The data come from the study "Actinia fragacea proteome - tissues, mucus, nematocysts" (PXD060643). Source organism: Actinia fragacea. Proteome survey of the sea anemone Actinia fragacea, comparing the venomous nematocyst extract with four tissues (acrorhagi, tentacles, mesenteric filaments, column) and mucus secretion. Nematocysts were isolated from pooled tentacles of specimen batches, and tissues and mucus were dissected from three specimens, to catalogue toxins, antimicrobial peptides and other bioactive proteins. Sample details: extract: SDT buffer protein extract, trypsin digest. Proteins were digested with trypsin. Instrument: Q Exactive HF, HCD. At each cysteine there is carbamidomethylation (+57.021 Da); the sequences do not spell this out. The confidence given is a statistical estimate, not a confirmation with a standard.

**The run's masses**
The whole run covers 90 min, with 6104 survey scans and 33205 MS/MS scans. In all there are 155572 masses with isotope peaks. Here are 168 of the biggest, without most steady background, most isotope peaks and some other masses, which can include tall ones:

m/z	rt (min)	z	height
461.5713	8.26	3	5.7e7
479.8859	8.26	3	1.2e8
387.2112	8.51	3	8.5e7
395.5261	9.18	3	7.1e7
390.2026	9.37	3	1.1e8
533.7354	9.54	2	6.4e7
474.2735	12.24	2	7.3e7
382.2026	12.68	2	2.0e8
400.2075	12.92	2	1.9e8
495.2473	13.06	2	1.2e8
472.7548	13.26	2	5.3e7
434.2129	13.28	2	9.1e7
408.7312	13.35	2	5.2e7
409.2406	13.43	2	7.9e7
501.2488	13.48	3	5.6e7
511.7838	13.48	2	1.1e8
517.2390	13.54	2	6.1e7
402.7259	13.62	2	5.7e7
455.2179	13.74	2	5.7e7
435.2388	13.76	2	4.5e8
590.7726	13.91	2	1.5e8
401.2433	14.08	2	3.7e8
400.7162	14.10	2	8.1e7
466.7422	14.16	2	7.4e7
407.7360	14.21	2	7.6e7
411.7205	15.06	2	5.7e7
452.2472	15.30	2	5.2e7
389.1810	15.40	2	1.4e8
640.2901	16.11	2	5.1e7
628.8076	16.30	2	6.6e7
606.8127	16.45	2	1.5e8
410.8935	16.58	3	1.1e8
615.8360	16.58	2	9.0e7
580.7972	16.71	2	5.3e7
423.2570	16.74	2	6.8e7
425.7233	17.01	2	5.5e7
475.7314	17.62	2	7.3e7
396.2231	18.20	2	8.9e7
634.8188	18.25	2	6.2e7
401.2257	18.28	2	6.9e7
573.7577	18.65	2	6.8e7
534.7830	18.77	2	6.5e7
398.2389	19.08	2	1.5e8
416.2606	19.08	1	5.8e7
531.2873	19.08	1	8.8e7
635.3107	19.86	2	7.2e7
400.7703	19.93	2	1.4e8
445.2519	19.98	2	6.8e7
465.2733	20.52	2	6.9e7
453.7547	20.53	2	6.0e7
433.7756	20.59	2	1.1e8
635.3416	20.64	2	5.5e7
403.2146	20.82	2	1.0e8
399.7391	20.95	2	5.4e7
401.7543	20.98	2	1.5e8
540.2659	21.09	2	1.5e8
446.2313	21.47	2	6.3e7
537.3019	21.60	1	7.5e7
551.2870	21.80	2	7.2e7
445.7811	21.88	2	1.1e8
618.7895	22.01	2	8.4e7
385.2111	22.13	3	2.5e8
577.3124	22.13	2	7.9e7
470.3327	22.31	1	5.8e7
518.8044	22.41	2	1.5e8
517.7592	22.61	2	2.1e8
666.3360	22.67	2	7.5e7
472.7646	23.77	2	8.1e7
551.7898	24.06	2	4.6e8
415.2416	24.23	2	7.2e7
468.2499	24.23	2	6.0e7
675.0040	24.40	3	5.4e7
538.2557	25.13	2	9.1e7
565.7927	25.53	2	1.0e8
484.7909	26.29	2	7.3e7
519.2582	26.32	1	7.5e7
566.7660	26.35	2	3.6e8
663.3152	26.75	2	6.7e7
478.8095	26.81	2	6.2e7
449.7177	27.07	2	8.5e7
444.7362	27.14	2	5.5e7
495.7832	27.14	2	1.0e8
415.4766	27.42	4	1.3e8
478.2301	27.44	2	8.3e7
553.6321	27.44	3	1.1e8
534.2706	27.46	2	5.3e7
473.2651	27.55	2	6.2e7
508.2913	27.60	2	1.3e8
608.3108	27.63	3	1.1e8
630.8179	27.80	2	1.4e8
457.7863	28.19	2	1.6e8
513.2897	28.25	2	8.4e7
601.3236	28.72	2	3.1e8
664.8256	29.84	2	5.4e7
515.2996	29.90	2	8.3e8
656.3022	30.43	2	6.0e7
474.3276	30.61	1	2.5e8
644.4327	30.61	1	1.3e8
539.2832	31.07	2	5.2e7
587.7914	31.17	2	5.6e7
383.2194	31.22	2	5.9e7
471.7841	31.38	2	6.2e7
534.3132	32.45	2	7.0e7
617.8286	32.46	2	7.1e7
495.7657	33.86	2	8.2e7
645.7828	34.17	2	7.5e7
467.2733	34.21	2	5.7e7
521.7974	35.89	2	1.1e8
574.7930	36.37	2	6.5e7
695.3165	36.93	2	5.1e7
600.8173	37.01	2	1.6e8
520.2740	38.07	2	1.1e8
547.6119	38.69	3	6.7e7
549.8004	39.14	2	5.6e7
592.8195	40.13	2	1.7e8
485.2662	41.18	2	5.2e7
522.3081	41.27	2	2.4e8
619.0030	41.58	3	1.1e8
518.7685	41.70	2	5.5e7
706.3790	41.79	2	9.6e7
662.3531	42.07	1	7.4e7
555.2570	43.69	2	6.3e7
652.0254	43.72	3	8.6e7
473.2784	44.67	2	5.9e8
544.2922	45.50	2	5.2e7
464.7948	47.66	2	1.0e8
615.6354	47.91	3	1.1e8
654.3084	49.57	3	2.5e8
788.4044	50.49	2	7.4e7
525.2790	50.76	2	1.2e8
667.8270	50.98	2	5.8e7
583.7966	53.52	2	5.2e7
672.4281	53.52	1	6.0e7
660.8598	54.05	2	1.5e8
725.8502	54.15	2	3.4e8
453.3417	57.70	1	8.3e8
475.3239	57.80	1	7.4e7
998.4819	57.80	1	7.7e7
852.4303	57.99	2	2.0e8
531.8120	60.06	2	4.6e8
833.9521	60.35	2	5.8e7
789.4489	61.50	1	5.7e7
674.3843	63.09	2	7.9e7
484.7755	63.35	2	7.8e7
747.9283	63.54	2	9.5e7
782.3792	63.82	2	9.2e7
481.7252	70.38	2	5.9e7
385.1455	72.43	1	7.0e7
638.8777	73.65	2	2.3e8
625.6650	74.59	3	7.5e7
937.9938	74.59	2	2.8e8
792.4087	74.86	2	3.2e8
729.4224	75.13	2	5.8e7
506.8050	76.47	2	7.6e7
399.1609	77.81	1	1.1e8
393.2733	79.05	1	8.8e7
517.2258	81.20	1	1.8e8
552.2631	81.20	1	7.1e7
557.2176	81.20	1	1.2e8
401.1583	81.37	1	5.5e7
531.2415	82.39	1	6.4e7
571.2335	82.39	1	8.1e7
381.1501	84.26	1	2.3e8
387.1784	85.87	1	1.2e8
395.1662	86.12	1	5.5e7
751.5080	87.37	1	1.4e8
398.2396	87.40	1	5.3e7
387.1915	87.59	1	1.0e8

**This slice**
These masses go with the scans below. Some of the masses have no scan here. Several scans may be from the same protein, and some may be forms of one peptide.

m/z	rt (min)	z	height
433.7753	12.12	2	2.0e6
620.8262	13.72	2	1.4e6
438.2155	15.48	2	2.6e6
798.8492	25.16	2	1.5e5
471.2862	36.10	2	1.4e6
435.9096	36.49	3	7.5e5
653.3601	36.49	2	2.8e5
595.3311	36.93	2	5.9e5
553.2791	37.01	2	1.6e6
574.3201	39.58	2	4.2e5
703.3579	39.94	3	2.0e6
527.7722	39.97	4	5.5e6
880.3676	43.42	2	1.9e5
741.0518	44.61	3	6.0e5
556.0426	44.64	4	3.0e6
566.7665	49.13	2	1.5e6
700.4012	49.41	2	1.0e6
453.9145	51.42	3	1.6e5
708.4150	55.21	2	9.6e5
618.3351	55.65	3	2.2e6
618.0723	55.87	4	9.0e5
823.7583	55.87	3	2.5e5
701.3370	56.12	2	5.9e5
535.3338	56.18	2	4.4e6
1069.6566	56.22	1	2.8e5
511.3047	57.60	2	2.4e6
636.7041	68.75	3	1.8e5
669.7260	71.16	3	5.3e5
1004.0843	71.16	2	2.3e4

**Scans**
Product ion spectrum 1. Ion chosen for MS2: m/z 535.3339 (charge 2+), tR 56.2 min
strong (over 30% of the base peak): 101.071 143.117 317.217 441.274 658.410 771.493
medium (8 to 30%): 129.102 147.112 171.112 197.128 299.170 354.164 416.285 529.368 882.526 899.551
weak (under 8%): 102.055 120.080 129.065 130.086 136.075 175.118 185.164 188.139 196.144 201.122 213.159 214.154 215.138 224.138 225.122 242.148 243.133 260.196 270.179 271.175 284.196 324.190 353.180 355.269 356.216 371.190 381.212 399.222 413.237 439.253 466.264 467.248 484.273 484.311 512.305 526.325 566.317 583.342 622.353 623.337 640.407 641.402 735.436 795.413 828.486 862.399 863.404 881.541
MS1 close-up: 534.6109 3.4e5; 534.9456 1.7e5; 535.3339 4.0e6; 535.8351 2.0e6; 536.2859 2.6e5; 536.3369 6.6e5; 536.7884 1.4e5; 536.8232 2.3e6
Matched peaks:
  101.071 immonium Q
  102.055 immonium E
  129.102 y1-18
  130.086 y1-17
  143.117 a2
  147.112 y1
  171.112 b2
  185.164 int(LV-28)
  213.159 int(LV)
  214.154 int(IQ-28)
  215.138 int(IE-28)
  225.122 int(IE-18)
  242.148 int(IQ)
  243.133 int(IE)
  260.196 y2
  270.179 int(LVG)
  271.175 a3
  299.170 b3
  317.217 y3
  353.180 int(QIE-18)
  356.216 int(IEL)
  371.190 int(QIE)
  399.222 int(ELVG)
  416.285 y4
  441.274 y8-18^2+
  484.273 int(IQIE)
  526.325 precursor-18^2+
  529.368 y5
  658.410 y6
  735.436 b7-18
  771.493 y7
  881.541 y8-18
  882.526 y8-17
  899.551 y8
First choice: GIQIELVGLK
Chance of being right: 0.99
From: Uncharacterized protein LOC116300823 (LOC116300823, A0A6P8IFX5, Actinia tenebrosa)

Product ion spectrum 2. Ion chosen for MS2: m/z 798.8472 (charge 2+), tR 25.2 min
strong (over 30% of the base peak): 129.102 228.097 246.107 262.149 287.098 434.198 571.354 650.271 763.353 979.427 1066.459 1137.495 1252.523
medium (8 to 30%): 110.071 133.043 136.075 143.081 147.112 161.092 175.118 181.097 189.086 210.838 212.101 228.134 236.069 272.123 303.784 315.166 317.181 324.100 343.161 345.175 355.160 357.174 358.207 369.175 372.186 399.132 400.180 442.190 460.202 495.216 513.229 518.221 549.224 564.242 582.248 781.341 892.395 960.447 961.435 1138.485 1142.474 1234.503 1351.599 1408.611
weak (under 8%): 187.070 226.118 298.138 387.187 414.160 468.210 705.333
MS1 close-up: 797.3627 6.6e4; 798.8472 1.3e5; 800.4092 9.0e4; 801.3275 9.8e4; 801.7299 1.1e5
Matched peaks:
  161.092 a2
  175.118 y1
  187.070 int(DA)
  189.086 b2
  228.097 b3-18
  246.107 b3
  262.149 y2
  272.123 int(GVD)
  317.181 a4
  343.161 int(GVDA)
  345.175 b4
  387.187 int(ITDG)
  434.198 y4
  442.190 b5-18
  460.202 b5
  513.229 b6-18
  549.224 y5
  650.271 y6
  763.353 y7
  892.395 y8
  979.427 y9
  1066.459 y10
  1137.495 y11
  1234.503 y12-18
  1252.523 y12
  1351.599 y13
  1408.611 y14
First choice: STGVDASSEITDGDSR
Chance of being right: 0.99
From: RNA-binding protein Nova-1-like isoform X1 (LOC116301726, A0A6P8IIV0, Actinia tenebrosa)

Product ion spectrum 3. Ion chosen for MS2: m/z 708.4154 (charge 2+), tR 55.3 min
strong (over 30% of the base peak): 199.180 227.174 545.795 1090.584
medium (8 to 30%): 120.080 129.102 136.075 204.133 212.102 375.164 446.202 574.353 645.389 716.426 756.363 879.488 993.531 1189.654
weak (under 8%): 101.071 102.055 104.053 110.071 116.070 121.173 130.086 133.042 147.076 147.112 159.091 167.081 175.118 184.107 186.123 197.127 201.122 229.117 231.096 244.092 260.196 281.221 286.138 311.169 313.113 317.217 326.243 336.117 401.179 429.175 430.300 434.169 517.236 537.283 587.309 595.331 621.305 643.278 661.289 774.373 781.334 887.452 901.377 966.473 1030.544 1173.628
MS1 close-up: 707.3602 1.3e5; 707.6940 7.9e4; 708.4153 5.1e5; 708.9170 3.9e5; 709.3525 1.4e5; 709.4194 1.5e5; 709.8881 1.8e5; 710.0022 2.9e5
Matched peaks:
  129.102 y1-18
  130.086 y1-17
  136.075 immonium Y
  147.112 y1
  184.107 int(PN-28)
  186.123 y2-18
  197.127 int(VP)
  199.180 a2
  201.122 int(SI)
  204.133 y2
  212.102 int(PN)
  227.174 b2
  311.169 int(VPN)
  317.217 y3
  326.243 b3
  375.164 int(PNY)
  430.300 y4
  446.202 int(PNYA)
  517.236 int(PNYAA)
  537.283 y11-17^2+
  545.795 y11^2+
  574.353 y6
  595.331 y12^2+
  645.389 y7
  716.426 y8
  879.488 y9
  993.531 y10
  1090.584 y11
  1189.654 y12
First choice: ILVPNYAAGSIIGK
Chance of being right: 0.99
From: RNA-binding protein Nova-1-like isoform X1 (LOC116301726, A0A6P8IIV0, Actinia tenebrosa)

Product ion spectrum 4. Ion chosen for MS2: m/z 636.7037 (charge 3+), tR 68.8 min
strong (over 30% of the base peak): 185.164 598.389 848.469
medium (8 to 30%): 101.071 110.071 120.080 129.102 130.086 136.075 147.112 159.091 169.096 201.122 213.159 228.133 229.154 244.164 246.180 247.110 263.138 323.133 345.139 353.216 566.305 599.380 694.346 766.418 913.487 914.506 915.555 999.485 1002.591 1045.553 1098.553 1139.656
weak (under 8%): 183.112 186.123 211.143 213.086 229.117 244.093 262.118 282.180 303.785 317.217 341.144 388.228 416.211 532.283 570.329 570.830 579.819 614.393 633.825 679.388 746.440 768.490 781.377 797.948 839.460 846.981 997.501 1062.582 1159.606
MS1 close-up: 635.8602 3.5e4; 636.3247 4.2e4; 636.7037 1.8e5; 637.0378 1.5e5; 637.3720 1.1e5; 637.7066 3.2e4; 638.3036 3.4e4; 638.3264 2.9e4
Matched peaks:
  110.071 immonium H
  120.080 immonium F
  129.102 y1-18
  130.086 y1-17
  147.112 y1
  169.096 int(PA)
  183.112 int(VT-18)
  185.164 a2
  201.122 int(VT)
  213.159 b2
  229.154 y2-17
  244.093 int(GAD)
  246.180 y2
  282.180 int(PAL)
  317.217 y3
  345.139 int(TGAD)
  353.216 b4-18
  570.329 y11^2+
  570.830 y11^2+ isotope
  598.389 y6
  768.490 y8
  797.948 y16^2+
  839.460 y17-18^2+
  848.469 y17^2+
  915.555 y9
  1002.591 y10
  1139.656 y11
First choice: LVTGADVLHSFAVPALAVK
Chance of being right: 0.99
From: Cytochrome c oxidase subunit 2 (COX2, A0A5J6CZD4, Actinia tenebrosa)

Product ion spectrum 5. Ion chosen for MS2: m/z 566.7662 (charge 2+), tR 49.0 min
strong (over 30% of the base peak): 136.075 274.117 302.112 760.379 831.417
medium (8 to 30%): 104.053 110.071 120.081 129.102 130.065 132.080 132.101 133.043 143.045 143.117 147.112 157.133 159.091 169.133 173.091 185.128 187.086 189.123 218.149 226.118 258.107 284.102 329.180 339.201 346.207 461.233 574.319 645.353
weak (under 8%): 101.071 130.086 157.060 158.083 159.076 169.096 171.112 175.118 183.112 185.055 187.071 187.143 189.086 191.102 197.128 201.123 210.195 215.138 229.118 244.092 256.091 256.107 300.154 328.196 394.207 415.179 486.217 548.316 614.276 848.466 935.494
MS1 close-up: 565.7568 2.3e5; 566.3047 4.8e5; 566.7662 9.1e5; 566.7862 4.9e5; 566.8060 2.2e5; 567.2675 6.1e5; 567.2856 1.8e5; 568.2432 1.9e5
Matched peaks:
  101.071 immonium Q
  129.102 y1-18
  130.086 y1-17
  147.112 y1
  157.133 int(AL-28)
  159.076 int(AD-28)
  159.091 immonium W
  185.128 int(AL)
  187.071 int(AD)
  201.123 y2-17
  218.149 y2
  229.118 int(LD)
  244.092 int(DQ)
  258.107 int(ADA)
  274.117 a2
  284.102 b2-18
  300.154 int(DAL)
  302.112 b2
  328.196 y3-18
  329.180 y3-17
  346.207 y3
  415.179 int(DALD)
  461.233 y4
  574.319 y5
  645.353 y6
  760.379 y7
  831.417 y8
First choice: DWADALDQAK
Chance of being right: 0.99
From: Uncharacterized protein LOC116300823 (LOC116300823, A0A6P8IFX5, Actinia tenebrosa)

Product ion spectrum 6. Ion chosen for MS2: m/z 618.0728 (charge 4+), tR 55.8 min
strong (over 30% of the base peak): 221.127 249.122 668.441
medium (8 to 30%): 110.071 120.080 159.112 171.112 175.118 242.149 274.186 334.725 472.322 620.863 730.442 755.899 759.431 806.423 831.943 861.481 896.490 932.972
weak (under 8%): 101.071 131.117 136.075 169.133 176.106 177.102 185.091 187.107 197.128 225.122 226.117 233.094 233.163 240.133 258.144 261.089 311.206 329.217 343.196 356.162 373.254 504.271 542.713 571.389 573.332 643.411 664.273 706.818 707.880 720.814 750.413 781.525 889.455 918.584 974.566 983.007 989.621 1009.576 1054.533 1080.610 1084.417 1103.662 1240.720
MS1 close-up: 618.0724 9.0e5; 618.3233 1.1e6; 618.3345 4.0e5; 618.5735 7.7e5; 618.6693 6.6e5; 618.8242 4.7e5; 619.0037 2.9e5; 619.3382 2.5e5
Matched peaks:
  110.071 immonium H
  120.080 immonium F
  136.075 immonium Y
  159.112 int(SV-28)
  169.133 int(PV-28)
  171.112 int(LG)
  175.118 y1
  187.107 int(SV)
  197.128 int(PV)
  221.127 a2
  240.133 int(LGS-18)
  249.122 b2
  258.144 int(LGS)
  274.186 y2
  334.725 y6^2+
  373.254 y3
  472.322 y4
  571.389 y5
  620.863 y11^2+
  668.441 y6
  750.413 y13^2+
  781.525 y7
  831.943 y14^2+
  889.455 y15^2+
  918.584 y8
  932.972 y16^2+
  989.621 y9
  1054.533 y19^2+
  1103.662 y10
  1240.720 y11
First choice: TFLGSVSDYCVHNAHIPVVVVR
Chance of being right: 0.99
From: Uncharacterized protein LOC116304096 (LOC116304096, A0A6P8IR66, Actinia tenebrosa)

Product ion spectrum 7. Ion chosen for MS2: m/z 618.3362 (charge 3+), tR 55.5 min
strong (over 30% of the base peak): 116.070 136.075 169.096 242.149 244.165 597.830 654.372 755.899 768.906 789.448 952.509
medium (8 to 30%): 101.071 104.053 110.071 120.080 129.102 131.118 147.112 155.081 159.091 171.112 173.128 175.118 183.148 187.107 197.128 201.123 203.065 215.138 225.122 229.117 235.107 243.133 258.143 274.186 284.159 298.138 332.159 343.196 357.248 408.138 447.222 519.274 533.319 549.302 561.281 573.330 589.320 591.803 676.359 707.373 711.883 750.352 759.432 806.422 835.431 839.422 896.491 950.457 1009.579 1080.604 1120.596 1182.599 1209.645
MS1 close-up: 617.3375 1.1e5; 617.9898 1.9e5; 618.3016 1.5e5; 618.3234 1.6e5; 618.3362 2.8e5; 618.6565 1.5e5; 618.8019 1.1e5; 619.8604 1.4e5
Matched peaks: no assignments
First choice: unidentified

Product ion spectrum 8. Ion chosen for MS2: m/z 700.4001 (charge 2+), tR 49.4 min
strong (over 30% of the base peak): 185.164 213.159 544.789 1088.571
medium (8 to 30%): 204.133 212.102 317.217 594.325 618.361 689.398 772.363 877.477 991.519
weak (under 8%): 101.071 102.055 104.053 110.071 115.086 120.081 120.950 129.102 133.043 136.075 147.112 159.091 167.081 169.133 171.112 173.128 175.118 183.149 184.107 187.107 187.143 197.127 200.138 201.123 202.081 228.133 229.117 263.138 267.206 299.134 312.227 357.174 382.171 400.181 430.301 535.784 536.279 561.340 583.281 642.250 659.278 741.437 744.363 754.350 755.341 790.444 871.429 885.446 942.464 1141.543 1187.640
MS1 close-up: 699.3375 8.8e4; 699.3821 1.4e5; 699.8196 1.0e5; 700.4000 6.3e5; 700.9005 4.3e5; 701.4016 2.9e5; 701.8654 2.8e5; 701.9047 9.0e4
Matched peaks:
  104.053 immonium M
  129.102 y1-18
  147.112 y1
  169.133 int(VP-28)
  171.112 int(IG)
  184.107 int(PN-28)
  185.164 a2
  187.107 y2-17
  197.127 int(VP)
  202.081 int(NS)
  204.133 y2
  212.102 int(PN)
  213.159 b2
  299.134 int(PNS)
  312.227 b3
  317.217 y3
  400.181 int(PNST)
  430.301 y4
  535.784 y11-18^2+
  536.279 y11-17^2+
  544.789 y11^2+
  561.340 y5
  594.325 y12^2+
  618.361 y6
  689.398 y7
  790.444 y8
  877.477 y9
  991.519 y10
  1088.571 y11
  1187.640 y12
First choice: IVVPNSTAGMIIGK
Chance of being right: 0.99
From: RNA-binding protein Nova-1-like isoform X1 (LOC116301726, A0A6P8IIV0, Actinia tenebrosa)

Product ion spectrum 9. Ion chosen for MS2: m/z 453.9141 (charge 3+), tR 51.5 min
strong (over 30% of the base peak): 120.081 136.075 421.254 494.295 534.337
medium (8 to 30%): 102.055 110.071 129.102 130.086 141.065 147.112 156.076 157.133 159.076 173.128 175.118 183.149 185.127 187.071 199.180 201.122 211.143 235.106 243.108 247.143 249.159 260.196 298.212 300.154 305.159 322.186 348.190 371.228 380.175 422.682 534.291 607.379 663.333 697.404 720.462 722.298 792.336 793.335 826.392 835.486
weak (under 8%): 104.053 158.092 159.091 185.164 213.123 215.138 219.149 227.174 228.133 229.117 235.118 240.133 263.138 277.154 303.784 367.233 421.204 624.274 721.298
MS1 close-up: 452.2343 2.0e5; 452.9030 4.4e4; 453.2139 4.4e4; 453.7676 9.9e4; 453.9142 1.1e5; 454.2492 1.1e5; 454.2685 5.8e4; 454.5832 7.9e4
Matched peaks:
  102.055 immonium E
  120.081 immonium F
  136.075 immonium Y
  158.092 y1-17
  175.118 y1
  219.149 int(VF-28)
  240.133 b2-18
  247.143 int(VF)
  249.159 int(IY-28)
  277.154 int(IY)
  305.159 y2-17
  322.186 y2
  371.228 b3
  421.254 y3
  534.291 b4
  534.337 y4
  663.333 b5
  697.404 y5
  826.392 b6
First choice: KEIYEYIVFR
Chance of being right: 0.99
From: Protein LSM14 homolog A-like (LOC116304728, A0A6P8ITX6, Actinia tenebrosa)

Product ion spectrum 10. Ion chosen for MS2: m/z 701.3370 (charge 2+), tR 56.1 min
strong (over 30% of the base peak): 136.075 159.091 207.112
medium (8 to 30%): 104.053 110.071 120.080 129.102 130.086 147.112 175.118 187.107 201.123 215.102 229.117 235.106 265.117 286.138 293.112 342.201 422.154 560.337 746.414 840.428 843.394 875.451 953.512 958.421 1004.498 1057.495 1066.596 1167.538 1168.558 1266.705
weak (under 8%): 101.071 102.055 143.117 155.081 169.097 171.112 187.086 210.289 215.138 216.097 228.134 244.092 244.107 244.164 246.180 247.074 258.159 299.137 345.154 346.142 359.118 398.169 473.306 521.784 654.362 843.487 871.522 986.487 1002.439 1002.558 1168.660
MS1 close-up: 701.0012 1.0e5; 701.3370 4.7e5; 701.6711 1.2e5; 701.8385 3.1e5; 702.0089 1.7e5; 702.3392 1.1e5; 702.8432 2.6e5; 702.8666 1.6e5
Matched peaks:
  102.055 immonium E
  129.102 y1-18
  130.086 y1-17
  136.075 immonium Y
  147.112 y1
  159.091 immonium W
  207.112 a2
  228.134 int(NL)
  235.106 b2
  246.180 y2
  265.117 int(YE-28)
  293.112 int(YE)
  398.169 b3
  422.154 int(YEE)
  473.306 y4
  560.337 y5
  746.414 y6
  875.451 y7
  986.487 y8-18
  1004.498 y8
First choice: AYYEEWSNLVK
Chance of being right: 0.99
From: Uncharacterized protein LOC116304096 (LOC116304096, A0A6P8IR66, Actinia tenebrosa)

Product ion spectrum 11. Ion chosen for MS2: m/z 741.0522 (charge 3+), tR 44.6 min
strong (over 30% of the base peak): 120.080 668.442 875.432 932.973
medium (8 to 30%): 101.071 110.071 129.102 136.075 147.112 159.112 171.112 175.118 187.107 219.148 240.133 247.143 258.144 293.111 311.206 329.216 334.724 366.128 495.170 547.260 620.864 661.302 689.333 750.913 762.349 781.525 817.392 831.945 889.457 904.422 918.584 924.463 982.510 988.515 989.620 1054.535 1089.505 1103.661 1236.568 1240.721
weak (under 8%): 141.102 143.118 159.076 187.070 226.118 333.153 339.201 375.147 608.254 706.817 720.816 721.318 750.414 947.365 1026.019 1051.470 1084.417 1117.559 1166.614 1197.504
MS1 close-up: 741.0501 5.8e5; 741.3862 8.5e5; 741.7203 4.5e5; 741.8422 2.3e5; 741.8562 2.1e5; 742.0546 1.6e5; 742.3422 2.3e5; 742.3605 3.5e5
Relative to scan 6, the neutral mass is about 248.13 Da lighter. The peaks in common include scan 6's y10, y11, y11^2+, y13^2+, y14^2+, y15^2+, y16^2+ and y19^2+.
Matched peaks:
  110.071 immonium H
  136.075 immonium Y
  143.118 a2
  159.112 int(SV-28)
  171.112 b2
  175.118 y1
  187.107 int(SV)
  240.133 b3-18
  258.144 b3
  334.724 y6^2+
  339.201 b4-18
  366.128 int(SDY)
  608.254 b11-17^2+
  620.864 y11^2+
  668.442 y6
  720.816 b13^2+
  721.318 b13^2+ isotope
  750.414 y13^2+
  750.913 y13^2+ isotope
  781.525 y7
  831.945 y14^2+
  889.457 y15^2+
  918.584 y8
  924.463 y16-17^2+
  932.973 y16^2+
  982.510 y17^2+
  989.620 y9
  1026.019 y18^2+
  1054.535 y19^2+
  1103.661 y10
  1240.721 y11
First choice: LGSVSDYCVHNAHIPVVVVR
Chance of being right: 0.99
From: Uncharacterized protein LOC116304096 (LOC116304096, A0A6P8IR66, Actinia tenebrosa)

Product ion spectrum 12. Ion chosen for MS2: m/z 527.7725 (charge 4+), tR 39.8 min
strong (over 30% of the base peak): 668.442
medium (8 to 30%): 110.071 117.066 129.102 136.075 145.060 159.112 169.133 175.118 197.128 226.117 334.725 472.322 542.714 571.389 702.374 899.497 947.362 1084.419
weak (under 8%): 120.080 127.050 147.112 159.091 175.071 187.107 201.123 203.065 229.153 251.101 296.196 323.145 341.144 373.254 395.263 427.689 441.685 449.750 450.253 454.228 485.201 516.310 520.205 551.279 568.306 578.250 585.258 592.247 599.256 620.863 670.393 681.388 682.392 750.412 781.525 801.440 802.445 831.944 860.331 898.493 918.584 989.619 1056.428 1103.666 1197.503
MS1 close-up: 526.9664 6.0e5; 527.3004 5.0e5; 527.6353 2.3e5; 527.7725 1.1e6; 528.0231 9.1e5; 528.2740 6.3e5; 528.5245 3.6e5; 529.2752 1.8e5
Against scan 11, this peptide measures about 113.07 Da lighter. Recurring here: that scan's y6^2+, y7, y8, y9, y10, y11^2+, y13^2+ and y14^2+.
Matched peaks:
  110.071 immonium H
  117.066 a2
  127.050 b2-18
  136.075 immonium Y
  145.060 b2
  159.112 int(SV-28)
  169.133 int(PV-28)
  175.071 int(SD-28)
  175.118 y1
  187.107 int(SV)
  197.128 int(PV)
  203.065 int(SD)
  226.117 b3-18
  296.196 int(PVV)
  323.145 int(HNA)
  334.725 y6^2+
  373.254 y3
  395.263 int(PVVV)
  472.322 y4
  571.389 y5
  620.863 y11^2+
  668.442 y6
  670.393 y12^2+
  750.412 y13^2+
  781.525 y7
  831.944 y14^2+
  918.584 y8
  989.619 y9
  1103.666 y10
First choice: GSVSDYCVHNAHIPVVVVR
Chance of being right: 0.99
From: Uncharacterized protein LOC116304096 (LOC116304096, A0A6P8IR66, Actinia tenebrosa)

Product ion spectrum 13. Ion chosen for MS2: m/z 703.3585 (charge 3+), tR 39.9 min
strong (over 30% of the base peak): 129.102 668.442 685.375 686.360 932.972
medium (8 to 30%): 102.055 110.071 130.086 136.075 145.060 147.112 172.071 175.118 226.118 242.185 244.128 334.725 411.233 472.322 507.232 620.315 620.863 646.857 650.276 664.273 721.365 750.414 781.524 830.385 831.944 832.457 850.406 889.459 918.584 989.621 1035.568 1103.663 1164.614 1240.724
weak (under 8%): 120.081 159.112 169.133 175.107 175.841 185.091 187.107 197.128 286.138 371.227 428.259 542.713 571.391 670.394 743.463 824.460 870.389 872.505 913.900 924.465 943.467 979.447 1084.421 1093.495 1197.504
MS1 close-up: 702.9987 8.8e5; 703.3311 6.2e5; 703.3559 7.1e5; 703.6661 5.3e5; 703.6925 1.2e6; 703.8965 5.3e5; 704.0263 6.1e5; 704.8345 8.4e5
Same neutral mass as scan 12, in a different charge state and at about the same time. The peaks in common include that scan's y7, y8, y9, y10, y11^2+, y12^2+, y13^2+ and y14^2+.
Matched peaks:
  110.071 immonium H
  136.075 immonium Y
  145.060 b2
  159.112 int(SV-28)
  169.133 int(PV-28)
  175.118 y1
  187.107 int(SV)
  197.128 int(PV)
  226.118 b3-18
  244.128 b3
  334.725 y6^2+
  472.322 y4
  571.391 y5
  620.863 y11^2+
  664.273 b12^2+
  668.442 y6
  670.394 y12^2+
  750.414 y13^2+
  781.524 y7
  831.944 y14^2+
  889.459 y15^2+
  918.584 y8
  924.465 y16-17^2+
  932.972 y16^2+
  989.621 y9
  1103.663 y10
  1240.724 y11
First choice: GSVSDYCVHNAHIPVVVVR
Chance of being right: 0.99
From: Uncharacterized protein LOC116304096 (LOC116304096, A0A6P8IR66, Actinia tenebrosa)

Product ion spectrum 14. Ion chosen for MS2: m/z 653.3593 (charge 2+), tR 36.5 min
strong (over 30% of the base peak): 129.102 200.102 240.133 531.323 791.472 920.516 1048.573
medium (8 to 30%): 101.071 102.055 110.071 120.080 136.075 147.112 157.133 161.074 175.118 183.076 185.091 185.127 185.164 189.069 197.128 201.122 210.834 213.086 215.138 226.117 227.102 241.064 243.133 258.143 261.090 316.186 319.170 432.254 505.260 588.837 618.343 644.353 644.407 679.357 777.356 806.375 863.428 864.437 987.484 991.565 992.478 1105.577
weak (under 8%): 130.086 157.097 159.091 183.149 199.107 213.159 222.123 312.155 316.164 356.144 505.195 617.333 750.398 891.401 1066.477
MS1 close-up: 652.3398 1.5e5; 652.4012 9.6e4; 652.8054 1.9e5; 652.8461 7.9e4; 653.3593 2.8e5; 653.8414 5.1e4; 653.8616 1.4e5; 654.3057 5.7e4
Matched peaks:
  102.055 a1
  120.080 immonium F
  175.118 y1
  185.164 int(IV-28)
  213.159 int(IV)
  240.133 b2-18
  258.143 b2
  319.170 y3
  432.254 y4
  531.323 y5
  588.837 y11^2+
  644.353 precursor-18^2+
  644.407 y6
  791.472 y7
  920.516 y8
  1048.573 y10
First choice: EKGAEFIVLGSR
Chance of being right: 0.99
From: Uncharacterized protein LOC116304096 (LOC116304096, A0A6P8IR66, Actinia tenebrosa)

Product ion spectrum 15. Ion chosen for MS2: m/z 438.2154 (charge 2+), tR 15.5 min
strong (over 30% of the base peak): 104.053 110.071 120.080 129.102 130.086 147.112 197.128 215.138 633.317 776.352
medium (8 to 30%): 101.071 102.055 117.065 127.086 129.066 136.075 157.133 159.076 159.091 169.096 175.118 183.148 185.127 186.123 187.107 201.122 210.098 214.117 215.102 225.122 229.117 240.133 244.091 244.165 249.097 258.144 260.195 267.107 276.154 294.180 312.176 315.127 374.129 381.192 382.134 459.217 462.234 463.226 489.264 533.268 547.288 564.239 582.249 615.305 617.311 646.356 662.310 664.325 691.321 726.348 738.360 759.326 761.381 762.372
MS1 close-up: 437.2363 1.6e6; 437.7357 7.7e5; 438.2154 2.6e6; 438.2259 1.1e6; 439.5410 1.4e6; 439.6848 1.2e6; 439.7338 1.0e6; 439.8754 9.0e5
Matched peaks:
  102.055 immonium E
  110.071 immonium H
  120.080 immonium F
  129.102 y1-18
  130.086 y1-17
  147.112 y1
  249.097 b2-18
  267.107 b2
  294.180 y2
  382.134 b3
  564.239 b5-18
  582.249 b5
  738.360 y6
First choice: HEDLSFK
Chance of being right: 0.95
From: Tyrosine-protein kinase (LOC116293580, A0A6P8HKI4, Actinia tenebrosa)

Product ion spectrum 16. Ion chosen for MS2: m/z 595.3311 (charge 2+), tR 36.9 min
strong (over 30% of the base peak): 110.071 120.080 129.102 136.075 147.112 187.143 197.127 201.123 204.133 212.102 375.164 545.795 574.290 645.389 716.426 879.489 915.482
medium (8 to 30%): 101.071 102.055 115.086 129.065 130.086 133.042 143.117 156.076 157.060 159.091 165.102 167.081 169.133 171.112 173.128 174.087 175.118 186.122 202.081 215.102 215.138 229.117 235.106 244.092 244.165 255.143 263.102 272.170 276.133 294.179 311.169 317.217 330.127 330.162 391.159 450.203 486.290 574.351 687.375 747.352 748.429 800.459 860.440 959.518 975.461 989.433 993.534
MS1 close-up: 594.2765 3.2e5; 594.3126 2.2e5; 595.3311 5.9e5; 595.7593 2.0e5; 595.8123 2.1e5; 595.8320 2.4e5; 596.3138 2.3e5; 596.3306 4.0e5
Compared with scan 3, this peptide measures about 226.17 Da lighter. The peaks in common include scan 3's y2, y3, y6, y7, y8, y9, y10 and y11^2+.
Matched peaks:
  129.102 y1-18
  130.086 y1-17
  136.075 immonium Y
  147.112 y1
  169.133 a2
  186.122 y2-18
  197.127 b2
  204.133 y2
  311.169 b3
  317.217 y3
  375.164 int(PNY)
  545.795 y11^2+
  574.351 y6
  645.389 y7
  716.426 y8
  879.489 y9
  993.534 y10
First choice: VPNYAAGSIIGK
Chance of being right: 0.99
From: RNA-binding protein Nova-1-like isoform X1 (LOC116301726, A0A6P8IIV0, Actinia tenebrosa)

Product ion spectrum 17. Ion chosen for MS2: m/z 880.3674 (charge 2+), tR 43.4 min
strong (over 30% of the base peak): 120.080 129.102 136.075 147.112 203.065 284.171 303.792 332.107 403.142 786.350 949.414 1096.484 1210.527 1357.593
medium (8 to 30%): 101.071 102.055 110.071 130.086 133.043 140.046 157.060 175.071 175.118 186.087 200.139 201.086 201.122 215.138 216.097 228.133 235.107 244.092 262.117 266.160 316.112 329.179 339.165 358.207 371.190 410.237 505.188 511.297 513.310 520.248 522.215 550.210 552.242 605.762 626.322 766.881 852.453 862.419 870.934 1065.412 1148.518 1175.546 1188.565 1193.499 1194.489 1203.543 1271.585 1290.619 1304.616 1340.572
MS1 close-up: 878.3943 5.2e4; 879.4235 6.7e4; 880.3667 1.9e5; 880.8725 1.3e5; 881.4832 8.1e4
Matched peaks:
  102.055 immonium E
  110.071 immonium H
  120.080 immonium F
  129.102 y1-18
  130.086 y1-17
  133.043 immonium C(cam)
  136.075 immonium Y
  147.112 y1
  175.071 a2
  200.139 int(NL-28)
  201.086 int(EA)
  203.065 b2
  228.133 int(NL)
  262.117 int(FN)
  266.160 y2-18
  284.171 y2
  316.112 int(DEA)
  332.107 b3
  403.142 b4
  511.297 y4
  522.215 a5
  550.210 b5
  605.762 y9^2+
  626.322 y5
  786.350 y6
  949.414 y7
  1096.484 y8
  1193.499 y9-17
  1210.527 y9
  1340.572 y10-17
  1357.593 y10
First choice: SDEAFNFYCDNLHK
Chance of being right: 0.99
From: Uncharacterized protein LOC116304096 (LOC116304096, A0A6P8IR66, Actinia tenebrosa)

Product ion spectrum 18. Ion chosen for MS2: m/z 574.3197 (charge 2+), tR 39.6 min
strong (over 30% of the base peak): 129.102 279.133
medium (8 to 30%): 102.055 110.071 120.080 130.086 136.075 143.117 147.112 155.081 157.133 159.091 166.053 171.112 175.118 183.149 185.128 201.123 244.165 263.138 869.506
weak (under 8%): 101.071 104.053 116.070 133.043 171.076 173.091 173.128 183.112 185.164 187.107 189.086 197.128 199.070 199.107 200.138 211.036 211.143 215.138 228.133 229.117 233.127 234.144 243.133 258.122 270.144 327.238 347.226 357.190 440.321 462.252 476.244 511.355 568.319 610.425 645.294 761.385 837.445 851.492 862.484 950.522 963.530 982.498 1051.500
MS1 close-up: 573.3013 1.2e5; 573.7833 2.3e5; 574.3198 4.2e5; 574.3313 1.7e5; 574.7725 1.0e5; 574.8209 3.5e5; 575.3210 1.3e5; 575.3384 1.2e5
Matched peaks:
  136.075 immonium Y
  211.143 b2-17
  279.133 y2
  327.238 b3
  440.321 b4
  511.355 b5
  610.425 b6
  851.492 b9-18
  869.506 b9
First choice: KVVLAVDGSPY
Chance of being right: 0.99
From: Uncharacterized protein LOC116304096 (LOC116304096, A0A6P8IR66, Actinia tenebrosa)

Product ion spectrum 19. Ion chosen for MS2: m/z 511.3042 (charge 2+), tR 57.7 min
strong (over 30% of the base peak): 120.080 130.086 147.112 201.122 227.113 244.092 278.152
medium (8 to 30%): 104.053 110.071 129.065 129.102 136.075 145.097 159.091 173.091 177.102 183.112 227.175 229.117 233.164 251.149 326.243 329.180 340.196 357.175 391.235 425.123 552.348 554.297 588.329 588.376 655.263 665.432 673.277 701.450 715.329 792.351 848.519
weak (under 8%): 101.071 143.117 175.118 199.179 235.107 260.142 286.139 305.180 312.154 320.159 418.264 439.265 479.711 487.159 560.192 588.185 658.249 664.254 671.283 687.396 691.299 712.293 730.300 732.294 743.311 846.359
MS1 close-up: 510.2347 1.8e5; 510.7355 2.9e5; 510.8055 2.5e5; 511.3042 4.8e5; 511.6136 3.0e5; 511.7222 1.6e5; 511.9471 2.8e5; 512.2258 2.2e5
Matched peaks:
  101.071 a2
  110.071 immonium H
  129.065 b2
  227.113 y2
  244.092 b3
  329.180 a4
  340.196 y3
  357.175 b4
  439.265 y4
  552.348 y5
  665.432 y6
First choice: AGDLILVIHA
Chance of being right: 0.99
From: Uncharacterized protein LOC116304096 (LOC116304096, A0A6P8IR66, Actinia tenebrosa)

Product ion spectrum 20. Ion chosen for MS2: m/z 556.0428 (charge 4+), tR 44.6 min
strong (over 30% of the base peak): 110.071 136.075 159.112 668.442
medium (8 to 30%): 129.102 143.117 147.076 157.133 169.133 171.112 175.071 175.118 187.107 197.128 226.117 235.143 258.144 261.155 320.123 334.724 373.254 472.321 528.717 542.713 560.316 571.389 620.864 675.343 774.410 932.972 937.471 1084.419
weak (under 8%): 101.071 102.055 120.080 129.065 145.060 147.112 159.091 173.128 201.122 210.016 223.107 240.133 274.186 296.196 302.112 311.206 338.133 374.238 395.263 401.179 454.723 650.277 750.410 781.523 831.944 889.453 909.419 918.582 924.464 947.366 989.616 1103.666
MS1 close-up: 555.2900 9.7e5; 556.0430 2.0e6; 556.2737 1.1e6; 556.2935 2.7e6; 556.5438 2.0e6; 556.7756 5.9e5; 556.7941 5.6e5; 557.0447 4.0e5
Same neutral mass as scan 11, at another charge and at about the same time. Recurring here: scan 11's y8, y9, y10, y11^2+, y13^2+, y14^2+, y15^2+ and y16^2+.
Matched peaks:
  110.071 immonium H
  136.075 immonium Y
  143.117 a2
  145.060 int(GS)
  159.112 int(SV-28)
  169.133 int(PV-28)
  171.112 b2
  175.118 y1
  187.107 int(SV)
  197.128 int(PV)
  240.133 b3-18
  258.144 b3
  274.186 y2
  296.196 int(PVV)
  334.724 y6^2+
  373.254 y3
  395.263 int(PVVV)
  472.321 y4
  571.389 y5
  620.864 y11^2+
  668.442 y6
  750.410 y13^2+
  781.523 y7
  831.944 y14^2+
  889.453 y15^2+
  918.582 y8
  924.464 y16-17^2+
  932.972 y16^2+
  989.616 y9
  1103.666 y10
First choice: LGSVSDYCVHNAHIPVVVVR
Chance of being right: 0.99
From: Uncharacterized protein LOC116304096 (LOC116304096, A0A6P8IR66, Actinia tenebrosa)

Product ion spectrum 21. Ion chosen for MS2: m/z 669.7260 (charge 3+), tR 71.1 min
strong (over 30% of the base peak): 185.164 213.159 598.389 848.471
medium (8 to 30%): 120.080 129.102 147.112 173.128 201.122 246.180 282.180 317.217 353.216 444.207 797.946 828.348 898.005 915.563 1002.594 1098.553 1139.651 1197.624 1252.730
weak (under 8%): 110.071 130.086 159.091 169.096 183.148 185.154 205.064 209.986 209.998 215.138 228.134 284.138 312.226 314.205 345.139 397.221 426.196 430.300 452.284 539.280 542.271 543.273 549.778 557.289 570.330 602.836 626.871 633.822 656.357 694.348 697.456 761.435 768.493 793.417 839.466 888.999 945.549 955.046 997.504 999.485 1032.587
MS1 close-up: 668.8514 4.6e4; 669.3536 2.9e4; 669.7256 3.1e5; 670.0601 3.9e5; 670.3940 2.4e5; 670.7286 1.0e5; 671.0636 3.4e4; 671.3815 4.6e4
Compared with scan 4, the neutral mass is about 99.07 Da heavier. Recurring here: scan 4's y6, y8, y9, y10, y11, y11^2+, y16^2+ and y17^2+. Moved by the same mass: scan 4's b2 to 312.226 (b3 here).
Matched peaks:
  110.071 immonium H
  120.080 immonium F
  129.102 y1-18
  130.086 y1-17
  147.112 y1
  169.096 int(PA)
  173.128 int(VT-28)
  185.164 a2
  201.122 int(VT)
  213.159 b2
  246.180 y2
  282.180 int(PAL)
  312.226 b3
  314.205 int(LVT)
  317.217 y3
  345.139 int(TGAD)
  353.216 int(PALA)
  430.300 y4
  452.284 b5-18
  570.330 y11^2+
  598.389 y6
  626.871 y12^2+
  656.357 b7
  697.456 y7
  768.493 y8
  797.946 y16^2+
  839.466 y17-18^2+
  848.471 y17^2+
  888.999 y18-18^2+
  898.005 y18^2+
  915.563 y9
  945.549 y19-18^2+
  1002.594 y10
  1139.651 y11
  1252.730 y12
First choice: VLVTGADVLHSFAVPALAVK
Chance of being right: 0.99
From: Cytochrome c oxidase subunit 2 (COX2, A0A5J6CZD4, Actinia tenebrosa)

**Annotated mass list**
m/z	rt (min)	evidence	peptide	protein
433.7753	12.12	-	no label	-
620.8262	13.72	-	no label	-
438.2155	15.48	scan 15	HEDLSFK	Tyrosine-protein kinase (A0A6P8HKI4)
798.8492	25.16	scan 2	STGVDASSEITDGDSR	RNA-binding protein Nova-1-like isoform X1 (A0A6P8IIV0)
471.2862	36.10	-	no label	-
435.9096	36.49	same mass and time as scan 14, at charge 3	EKGAEFIVLGSR	Uncharacterized protein LOC116304096 (A0A6P8IR66)
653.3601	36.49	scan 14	EKGAEFIVLGSR	Uncharacterized protein LOC116304096 (A0A6P8IR66)
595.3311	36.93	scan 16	VPNYAAGSIIGK	RNA-binding protein Nova-1-like isoform X1 (A0A6P8IIV0)
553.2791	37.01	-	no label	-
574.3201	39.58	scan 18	KVVLAVDGSPY	Uncharacterized protein LOC116304096 (A0A6P8IR66)
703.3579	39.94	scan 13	GSVSDYCVHNAHIPVVVVR	Uncharacterized protein LOC116304096 (A0A6P8IR66)
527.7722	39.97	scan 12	GSVSDYCVHNAHIPVVVVR	Uncharacterized protein LOC116304096 (A0A6P8IR66)
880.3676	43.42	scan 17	SDEAFNFYCDNLHK	Uncharacterized protein LOC116304096 (A0A6P8IR66)
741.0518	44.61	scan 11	LGSVSDYCVHNAHIPVVVVR	Uncharacterized protein LOC116304096 (A0A6P8IR66)
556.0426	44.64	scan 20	LGSVSDYCVHNAHIPVVVVR	Uncharacterized protein LOC116304096 (A0A6P8IR66)
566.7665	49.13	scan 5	DWADALDQAK	Uncharacterized protein LOC116300823 (A0A6P8IFX5)
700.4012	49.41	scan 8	IVVPNSTAGMIIGK	RNA-binding protein Nova-1-like isoform X1 (A0A6P8IIV0)
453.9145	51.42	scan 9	KEIYEYIVFR	Protein LSM14 homolog A-like (A0A6P8ITX6)
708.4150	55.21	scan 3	ILVPNYAAGSIIGK	RNA-binding protein Nova-1-like isoform X1 (A0A6P8IIV0)
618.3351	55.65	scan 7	no label	-
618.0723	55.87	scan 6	TFLGSVSDYCVHNAHIPVVVVR	Uncharacterized protein LOC116304096 (A0A6P8IR66)
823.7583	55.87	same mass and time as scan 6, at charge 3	TFLGSVSDYCVHNAHIPVVVVR	Uncharacterized protein LOC116304096 (A0A6P8IR66)
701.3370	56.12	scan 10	AYYEEWSNLVK	Uncharacterized protein LOC116304096 (A0A6P8IR66)
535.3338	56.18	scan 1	GIQIELVGLK	Uncharacterized protein LOC116300823 (A0A6P8IFX5)
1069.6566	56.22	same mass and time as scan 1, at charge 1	GIQIELVGLK	Uncharacterized protein LOC116300823 (A0A6P8IFX5)
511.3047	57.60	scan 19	AGDLILVIHA	Uncharacterized protein LOC116304096 (A0A6P8IR66)
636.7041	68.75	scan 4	LVTGADVLHSFAVPALAVK	COX2
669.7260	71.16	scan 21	VLVTGADVLHSFAVPALAVK	COX2
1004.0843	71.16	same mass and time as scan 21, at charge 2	VLVTGADVLHSFAVPALAVK	COX2

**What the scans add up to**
- Scans 1 and 5: 2 peptides of Uncharacterized protein LOC116300823 (LOC116300823, A0A6P8IFX5, Actinia tenebrosa). These scans cover residues 255-264 and 326-335 of its 364 residues.
- Scans 2, 3, 8 and 16: 4 peptides of RNA-binding protein Nova-1-like isoform X1 (LOC116301726, A0A6P8IIV0, Actinia tenebrosa). These scans cover residues 11-26, 55-68 and 146-159 of its 394 residues.
- Scans 4 and 21: 2 peptides of Cytochrome c oxidase subunit 2 (COX2, A0A5J6CZD4, Actinia tenebrosa). These scans cover residues 171-190 of its 246 residues.
- Scans 6, 10, 11, 12, 13, 14, 17, 18, 19 and 20: 8 peptides of Uncharacterized protein LOC116304096 (LOC116304096, A0A6P8IR66, Actinia tenebrosa). These scans cover residues 5-39, 55-65, 113-124 and 132-153 of its 168 residues.